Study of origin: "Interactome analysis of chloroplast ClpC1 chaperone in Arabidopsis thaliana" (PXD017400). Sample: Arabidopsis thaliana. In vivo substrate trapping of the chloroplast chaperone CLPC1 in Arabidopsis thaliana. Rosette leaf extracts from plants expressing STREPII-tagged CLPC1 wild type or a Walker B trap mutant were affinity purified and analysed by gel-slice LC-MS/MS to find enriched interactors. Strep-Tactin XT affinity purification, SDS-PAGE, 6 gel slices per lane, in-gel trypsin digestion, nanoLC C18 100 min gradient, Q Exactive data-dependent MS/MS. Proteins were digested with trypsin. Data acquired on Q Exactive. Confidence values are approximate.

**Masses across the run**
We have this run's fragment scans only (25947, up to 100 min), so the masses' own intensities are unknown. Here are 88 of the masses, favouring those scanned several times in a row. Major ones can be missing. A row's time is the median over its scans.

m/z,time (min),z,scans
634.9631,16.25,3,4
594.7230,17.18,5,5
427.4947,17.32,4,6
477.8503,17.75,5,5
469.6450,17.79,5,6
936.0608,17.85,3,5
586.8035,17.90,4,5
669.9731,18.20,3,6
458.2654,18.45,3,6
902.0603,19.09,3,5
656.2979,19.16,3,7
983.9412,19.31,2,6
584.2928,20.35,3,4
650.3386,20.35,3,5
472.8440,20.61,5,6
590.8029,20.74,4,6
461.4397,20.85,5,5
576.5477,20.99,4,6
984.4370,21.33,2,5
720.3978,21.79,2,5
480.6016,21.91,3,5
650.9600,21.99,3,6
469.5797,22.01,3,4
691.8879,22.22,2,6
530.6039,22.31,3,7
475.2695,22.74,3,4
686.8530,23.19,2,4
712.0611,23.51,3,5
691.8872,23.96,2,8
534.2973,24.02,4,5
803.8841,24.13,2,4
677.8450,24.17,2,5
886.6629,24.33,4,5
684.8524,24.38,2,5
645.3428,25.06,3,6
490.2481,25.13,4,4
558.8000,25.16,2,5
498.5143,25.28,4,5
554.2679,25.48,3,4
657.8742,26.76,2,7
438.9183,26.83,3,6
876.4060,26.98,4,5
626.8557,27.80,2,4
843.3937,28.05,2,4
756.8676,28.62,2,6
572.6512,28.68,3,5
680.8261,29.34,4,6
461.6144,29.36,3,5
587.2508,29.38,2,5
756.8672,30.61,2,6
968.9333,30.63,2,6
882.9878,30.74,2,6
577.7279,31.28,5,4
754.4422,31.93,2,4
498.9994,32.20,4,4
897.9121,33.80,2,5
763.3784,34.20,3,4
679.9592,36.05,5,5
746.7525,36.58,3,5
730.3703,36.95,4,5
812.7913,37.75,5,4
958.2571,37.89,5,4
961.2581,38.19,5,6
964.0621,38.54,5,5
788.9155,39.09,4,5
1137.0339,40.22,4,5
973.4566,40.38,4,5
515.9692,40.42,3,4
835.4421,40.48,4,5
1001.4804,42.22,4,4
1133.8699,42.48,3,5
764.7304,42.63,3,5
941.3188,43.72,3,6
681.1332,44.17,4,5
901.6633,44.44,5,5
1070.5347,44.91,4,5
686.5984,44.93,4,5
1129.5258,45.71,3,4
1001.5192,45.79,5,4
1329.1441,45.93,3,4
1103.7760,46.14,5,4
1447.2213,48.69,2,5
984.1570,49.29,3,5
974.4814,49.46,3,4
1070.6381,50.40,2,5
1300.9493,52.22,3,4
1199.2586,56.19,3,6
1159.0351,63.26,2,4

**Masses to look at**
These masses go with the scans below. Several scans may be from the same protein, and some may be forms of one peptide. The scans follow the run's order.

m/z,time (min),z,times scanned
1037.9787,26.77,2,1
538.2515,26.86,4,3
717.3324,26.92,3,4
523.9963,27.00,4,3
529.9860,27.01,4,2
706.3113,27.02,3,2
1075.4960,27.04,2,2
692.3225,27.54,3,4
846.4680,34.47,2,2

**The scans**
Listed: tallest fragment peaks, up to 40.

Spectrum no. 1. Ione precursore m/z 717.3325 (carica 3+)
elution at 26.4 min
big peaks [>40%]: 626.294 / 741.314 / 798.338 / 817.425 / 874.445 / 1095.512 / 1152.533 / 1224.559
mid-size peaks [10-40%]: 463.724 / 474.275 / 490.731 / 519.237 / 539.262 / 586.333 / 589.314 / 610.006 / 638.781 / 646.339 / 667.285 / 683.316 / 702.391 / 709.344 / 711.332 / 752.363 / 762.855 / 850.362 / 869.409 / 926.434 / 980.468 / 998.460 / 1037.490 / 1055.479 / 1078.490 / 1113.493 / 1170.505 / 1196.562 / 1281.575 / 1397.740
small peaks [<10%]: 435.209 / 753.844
Call: RIGFDLDYDEK[+57.0215]DSSYNR [0.45]; alternatively RIGFDLDYDEKD[+57.0215]SSYNR [0.20]; alternatively RIGFDLDYDE[+57.0215]KDSSYNR [0.10]
Protein: Chaperone protein ClpC1, chloroplastic (CLPC1, Q9FI56), if the peptide is right
Fragment assignments, assuming the first: 463.724 is y7²⁺; 474.275 is b4; 519.237 is y8-H2O²⁺; 539.262 is y4; 589.314 is b5; 626.294 is y5; 667.285 is y10²⁺; 702.391 is b6; 711.332 is precursor-H2O³⁺; 741.314 is y6; 753.844 is b12-H2O²⁺; 762.855 is b12²⁺; 817.425 is b7; 926.434 is y7; 980.468 is b8; 1055.479 is y8; 1078.490 is b9-NH3; 1095.512 is b9; 1170.505 is y9; 1196.562 is a10; 1224.559 is b10

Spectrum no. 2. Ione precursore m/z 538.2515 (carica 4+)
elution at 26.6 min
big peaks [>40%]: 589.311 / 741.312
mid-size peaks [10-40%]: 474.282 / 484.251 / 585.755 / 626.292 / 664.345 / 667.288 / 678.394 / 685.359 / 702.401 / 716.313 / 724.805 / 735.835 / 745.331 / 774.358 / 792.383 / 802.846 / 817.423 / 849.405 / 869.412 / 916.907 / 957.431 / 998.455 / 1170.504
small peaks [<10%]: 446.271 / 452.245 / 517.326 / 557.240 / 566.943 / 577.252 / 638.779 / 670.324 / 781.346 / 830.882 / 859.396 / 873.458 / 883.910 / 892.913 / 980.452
Call: RIGFDLDYD[+57.0215]EKDSSYNR [0.65]; alternatively RIGFDLDYDE[+57.0215]KDSSYNR [0.05]
Protein: Chaperone protein ClpC1, chloroplastic (CLPC1, Q9FI56), if the peptide is right
Fragment assignments, assuming the first: 474.282 is b4; 585.755 is y9²⁺; 589.311 is b5; 626.292 is y5; 667.288 is y10²⁺; 702.401 is b6; 724.805 is y11²⁺; 741.312 is y6; 781.346 is y12²⁺; 817.423 is b7; 869.412 is y7; 980.452 is y8-H2O; 998.455 is y8; 1170.504 is y9

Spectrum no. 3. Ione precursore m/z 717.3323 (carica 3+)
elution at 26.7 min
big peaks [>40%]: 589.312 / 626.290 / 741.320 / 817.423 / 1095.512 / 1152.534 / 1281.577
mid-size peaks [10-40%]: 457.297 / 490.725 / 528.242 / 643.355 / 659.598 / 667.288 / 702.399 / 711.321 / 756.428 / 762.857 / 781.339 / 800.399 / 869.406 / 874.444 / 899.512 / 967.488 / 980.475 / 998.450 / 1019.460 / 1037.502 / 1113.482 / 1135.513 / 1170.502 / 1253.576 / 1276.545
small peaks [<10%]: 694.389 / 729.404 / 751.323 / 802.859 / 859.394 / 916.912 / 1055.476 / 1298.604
Call: RIGFDLDYDE[+57.0215]KDSSYNR [0.55]; alternatively RIGFDLDYD[+57.0215]EKDSSYNR [0.15]
Protein: Chaperone protein ClpC1, chloroplastic (CLPC1, Q9FI56), if the peptide is right
Fragment assignments, assuming the first: 528.242 is y8²⁺; 589.312 is b5; 626.290 is y5; 667.288 is y10²⁺; 702.399 is b6; 711.321 is precursor-H2O³⁺; 741.320 is y6; 762.857 is b12²⁺; 781.339 is y12²⁺; 800.399 is b7-NH3; 817.423 is b7; 869.406 is y7; 980.475 is b8; 1055.476 is y8; 1095.512 is b9; 1170.502 is y9; 1253.576 is a10; 1281.577 is b10

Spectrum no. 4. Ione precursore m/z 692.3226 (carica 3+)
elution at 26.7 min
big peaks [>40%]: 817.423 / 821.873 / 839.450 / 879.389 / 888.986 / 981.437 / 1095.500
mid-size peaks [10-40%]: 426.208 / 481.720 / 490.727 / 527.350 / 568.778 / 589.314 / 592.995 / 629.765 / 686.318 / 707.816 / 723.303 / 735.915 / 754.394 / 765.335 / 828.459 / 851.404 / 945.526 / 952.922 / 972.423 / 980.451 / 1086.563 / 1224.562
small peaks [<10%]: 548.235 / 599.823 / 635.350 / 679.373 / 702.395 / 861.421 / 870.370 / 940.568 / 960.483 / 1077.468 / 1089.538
Call: RIGFDLDYDEKD[-18.0106]SSYNR [0.25]; alternatively RIGFDLDYDEKDSS[-18.0106]YNR [0.05]; alternatively RIGFDLDYDEKDS[-18.0106]SYNR [0.05]
Protein: Chaperone protein ClpC1, chloroplastic (CLPC1, Q9FI56), if the peptide is right
Fragment assignments, assuming the first: 426.208 is y7²⁺; 481.720 is y8-H2O²⁺; 490.727 is y8²⁺; 548.235 is y9²⁺; 589.314 is b5; 629.765 is y10²⁺; 686.318 is precursor-H2O³⁺; 702.395 is b6; 723.303 is y6; 817.423 is b7; 851.404 is y7; 980.451 is y8; 1077.468 is y9-H2O; 1095.500 is b9; 1224.562 is b10

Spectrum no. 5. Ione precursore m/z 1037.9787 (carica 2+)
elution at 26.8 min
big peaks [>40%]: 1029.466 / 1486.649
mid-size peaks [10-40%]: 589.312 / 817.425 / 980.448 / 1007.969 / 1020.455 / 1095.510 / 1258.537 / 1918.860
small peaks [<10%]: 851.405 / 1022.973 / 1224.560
Call: RIGFDLDYDEKD[-18.0106]SSYNR [0.25]; alternatively RIGFDLDYDEKDS[-18.0106]SYNR [0.05]; alternatively RIGFDLDYDEKDSS[-18.0106]YNR [0.05]
Protein: Chaperone protein ClpC1, chloroplastic (CLPC1, Q9FI56), if the peptide is right
Fragment assignments, assuming the first: 589.312 is b5; 817.425 is b7; 851.405 is y7; 980.448 is y8; 1029.466 is precursor-NH3²⁺; 1095.510 is b9; 1224.560 is b10; 1258.537 is y10; 1486.649 is y12; 1918.860 is y16

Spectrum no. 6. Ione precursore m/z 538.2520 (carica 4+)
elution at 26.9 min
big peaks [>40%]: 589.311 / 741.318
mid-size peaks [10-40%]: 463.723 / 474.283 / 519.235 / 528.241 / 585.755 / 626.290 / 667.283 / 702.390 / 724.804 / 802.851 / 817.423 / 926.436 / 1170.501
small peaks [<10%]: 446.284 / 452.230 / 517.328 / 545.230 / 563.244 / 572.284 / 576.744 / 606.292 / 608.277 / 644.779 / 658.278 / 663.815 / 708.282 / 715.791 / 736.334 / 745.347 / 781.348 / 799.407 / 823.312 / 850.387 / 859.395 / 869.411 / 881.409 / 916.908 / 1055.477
Call: RIGFDLDYDEK[+57.0215]DSSYNR [0.85]
Protein: Chaperone protein ClpC1, chloroplastic (CLPC1, Q9FI56)
Fragment assignments: 452.230 is y3; 463.723 is y7²⁺; 474.283 is b4; 519.235 is y8-H2O²⁺; 528.241 is y8²⁺; 572.284 is b5-NH3; 576.744 is y9-H2O²⁺; 585.755 is y9²⁺; 589.311 is b5; 608.277 is y5-H2O; 626.290 is y5; 658.278 is y10-H2O²⁺; 667.283 is y10²⁺; 702.390 is b6; 715.791 is y11-H2O²⁺; 724.804 is y11²⁺; 741.318 is y6; 781.348 is y12²⁺; 799.407 is b7-H2O; 817.423 is b7; 926.436 is y7; 1055.477 is y8; 1170.501 is y9

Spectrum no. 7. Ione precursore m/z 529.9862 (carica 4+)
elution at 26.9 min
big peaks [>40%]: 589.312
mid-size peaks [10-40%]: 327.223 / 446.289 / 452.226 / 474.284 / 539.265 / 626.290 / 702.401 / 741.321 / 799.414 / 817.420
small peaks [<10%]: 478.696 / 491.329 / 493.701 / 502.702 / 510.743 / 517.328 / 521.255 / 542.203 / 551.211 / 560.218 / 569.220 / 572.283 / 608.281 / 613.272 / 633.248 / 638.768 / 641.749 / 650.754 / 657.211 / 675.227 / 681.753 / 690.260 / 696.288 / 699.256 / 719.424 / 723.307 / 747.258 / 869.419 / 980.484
Against scan 6, the neutral mass is about 33.06 Da lighter. Recurring here: scan 6's b4, b5, b6, b7, y3, y5 and y6. Shifted by that mass, divided by the ion's charge: that scan's y9²⁺ to 569.220, y10²⁺ to 650.754.
Call: RIGFDLDYDEKDSSYNR + an aluminium ion in place of three protons (+23.958 Da) (site open) [0.90]
Protein: Chaperone protein ClpC1, chloroplastic (CLPC1, Q9FI56)
Fragment assignments: 446.289 is a4; 452.226 is y3; 474.284 is b4; 521.255 is y4-H2O; 539.265 is y4; 560.218 is y9-H2O²⁺; 569.220 is y9²⁺; 572.283 is b5-NH3; 589.312 is b5; 608.281 is y5-H2O; 626.290 is y5; 641.749 is y10-H2O²⁺; 650.754 is y10²⁺; 699.256 is y11-H2O²⁺; 702.401 is b6; 723.307 is y6-H2O; 741.321 is y6; 799.414 is b7-H2O; 817.420 is b7; 869.419 is y7; 980.484 is b8

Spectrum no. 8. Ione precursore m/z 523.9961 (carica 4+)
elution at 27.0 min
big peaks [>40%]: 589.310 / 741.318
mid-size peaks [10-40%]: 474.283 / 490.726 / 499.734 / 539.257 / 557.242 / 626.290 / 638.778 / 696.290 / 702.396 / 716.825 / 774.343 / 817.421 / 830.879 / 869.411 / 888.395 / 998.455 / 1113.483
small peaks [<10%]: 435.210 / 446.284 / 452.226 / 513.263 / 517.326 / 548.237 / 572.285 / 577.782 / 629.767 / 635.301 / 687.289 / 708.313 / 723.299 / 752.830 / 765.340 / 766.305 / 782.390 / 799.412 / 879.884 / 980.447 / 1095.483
Relative to scan 6, this peptide measures about 57.02 Da lighter. Recurring here: scan 6's b4, b5, b6, b7, y3, y5 and y6. Shifted by that mass, divided by the ion's charge: that scan's y7 to 869.411, y7²⁺ to 435.210, y8 to 998.455, y8²⁺ to 499.734, y9 to 1113.483.
Call: RIGFDLDYDEKDSSYNR [0.99]
Protein: Chaperone protein ClpC1, chloroplastic (CLPC1, Q9FI56)
Fragment assignments: 435.210 is y7²⁺; 452.226 is y3; 474.283 is b4; 490.726 is y8-H2O²⁺; 499.734 is y8²⁺; 539.257 is y4; 548.237 is y9-H2O²⁺; 557.242 is y9²⁺; 572.285 is b5-NH3; 589.310 is b5; 626.290 is y5; 629.767 is y10-H2O²⁺; 638.778 is y10²⁺; 687.289 is y11-H2O²⁺; 696.290 is y11²⁺; 702.396 is b6; 741.318 is y6; 752.830 is y12²⁺; 799.412 is b7-H2O; 817.421 is b7; 869.411 is y7; 980.447 is y8-H2O; 998.455 is y8; 1113.483 is y9

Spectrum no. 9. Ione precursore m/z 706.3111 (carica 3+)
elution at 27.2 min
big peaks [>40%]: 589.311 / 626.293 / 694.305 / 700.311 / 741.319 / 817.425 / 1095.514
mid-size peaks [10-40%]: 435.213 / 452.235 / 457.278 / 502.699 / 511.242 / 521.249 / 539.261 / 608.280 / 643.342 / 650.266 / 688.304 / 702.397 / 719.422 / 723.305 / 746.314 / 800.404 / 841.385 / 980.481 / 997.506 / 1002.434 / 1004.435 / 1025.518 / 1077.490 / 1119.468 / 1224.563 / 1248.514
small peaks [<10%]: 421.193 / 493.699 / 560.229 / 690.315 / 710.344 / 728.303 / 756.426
Same neutral mass as scan 7, in a different charge state and at about the same time. A modification may sit on another residue here, which would move the fragments between the two sites. The peaks in common include scan 7's b5, b6, y4, y5 and y6.
Call: RIGFDLDYDEKDSSYNR and an aluminium ion in place of three protons (+23.958 Da), position not fixed by the fragments [0.90]
Protein: Chaperone protein ClpC1, chloroplastic (CLPC1, Q9FI56)
Fragment assignments: 421.193 is b7²⁺; 435.213 is y7²⁺; 521.249 is y4-H2O; 539.261 is y4; 560.229 is b9²⁺; 589.311 is b5; 608.280 is y5-H2O; 626.293 is y5; 700.311 is precursor-H2O³⁺; 702.397 is b6; 723.305 is y6-H2O; 741.319 is y6; 746.314 is b12²⁺; 841.385 is b7; 1004.435 is b8; 1119.468 is b9; 1248.514 is b10

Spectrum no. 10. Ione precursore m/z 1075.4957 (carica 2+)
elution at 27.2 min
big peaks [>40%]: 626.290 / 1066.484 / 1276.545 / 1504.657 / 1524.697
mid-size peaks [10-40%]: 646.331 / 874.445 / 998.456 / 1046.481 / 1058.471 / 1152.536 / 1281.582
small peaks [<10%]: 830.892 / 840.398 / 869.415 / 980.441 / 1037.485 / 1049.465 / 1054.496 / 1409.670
Call: [+57.0215]-RIGFDLDYDEKDSSYNR [0.25]; alternatively RIGFD[+57.0215]LDYDEKDSSYNR [0.10]
Protein: Chaperone protein ClpC1, chloroplastic (CLPC1, Q9FI56), if the peptide is right
Fragment assignments, assuming the first: 626.290 is y5; 646.331 is b5; 869.415 is y7; 874.445 is b7; 980.441 is y8-H2O; 998.456 is y8; 1066.484 is precursor-H2O²⁺; 1152.536 is b9; 1276.545 is y10; 1281.582 is b10; 1409.670 is b11; 1504.657 is y12; 1524.697 is b12

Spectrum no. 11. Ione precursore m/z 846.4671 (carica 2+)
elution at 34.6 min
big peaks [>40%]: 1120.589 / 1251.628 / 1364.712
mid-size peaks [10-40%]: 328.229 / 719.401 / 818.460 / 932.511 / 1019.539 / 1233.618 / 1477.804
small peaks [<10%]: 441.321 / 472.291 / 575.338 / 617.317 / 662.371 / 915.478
Call: TLLIMTSNVGSSVIEK [0.99]
Protein: Chaperone protein ClpC1, chloroplastic (CLPC1, Q9FI56) (or a close relative)
Fragment assignments: 328.229 is b3; 575.338 is y5; 617.317 is y12-H2O²⁺; 662.371 is y6; 719.401 is y7; 818.460 is y8; 915.478 is y9-NH3; 932.511 is y9; 1019.539 is y10; 1120.589 is y11; 1233.618 is y12-H2O; 1251.628 is y12; 1364.712 is y13; 1477.804 is y14

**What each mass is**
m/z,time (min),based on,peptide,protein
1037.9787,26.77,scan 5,RIGFDLDYDEKD[-18.0106]SSYNR (only a guess),"CLPC1, if the peptide is right"
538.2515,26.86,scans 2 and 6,RIGFDLDYDEK[+57.0215]DSSYNR,CLPC1
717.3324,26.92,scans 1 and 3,RIGFDLDYDE[+57.0215]KDSSYNR (uncertain),"CLPC1, if the peptide is right"
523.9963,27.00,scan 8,RIGFDLDYDEKDSSYNR,CLPC1
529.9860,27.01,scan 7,RIGFDLDYDEKDSSYNR with an aluminium ion in place of three protons (+23.958 Da) (unlocalised),CLPC1
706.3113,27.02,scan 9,RIGFDLDYDEKDSSYNR with an aluminium ion in place of three protons (+23.958 Da); the site is not settled,CLPC1
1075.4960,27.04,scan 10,[+57.0215]-RIGFDLDYDEKDSSYNR (only a guess),"CLPC1, if the peptide is right"
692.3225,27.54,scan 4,RIGFDLDYDEKD[-18.0106]SSYNR (only a guess),"CLPC1, if the peptide is right"
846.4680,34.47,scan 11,TLLIMTSNVGSSVIEK,CLPC1 (or a close relative)

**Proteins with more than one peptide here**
- Scans 6, 7, 8, 9 and 11: 2 peptides of Chaperone protein ClpC1, chloroplastic (CLPC1, Q9FI56). These scans cover residues 752-767 and 771-787 of its 929 residues. 1 of the peptides could also come from a close relative. Scans 1, 2, 3, 4, 5 and 10 may belong here too.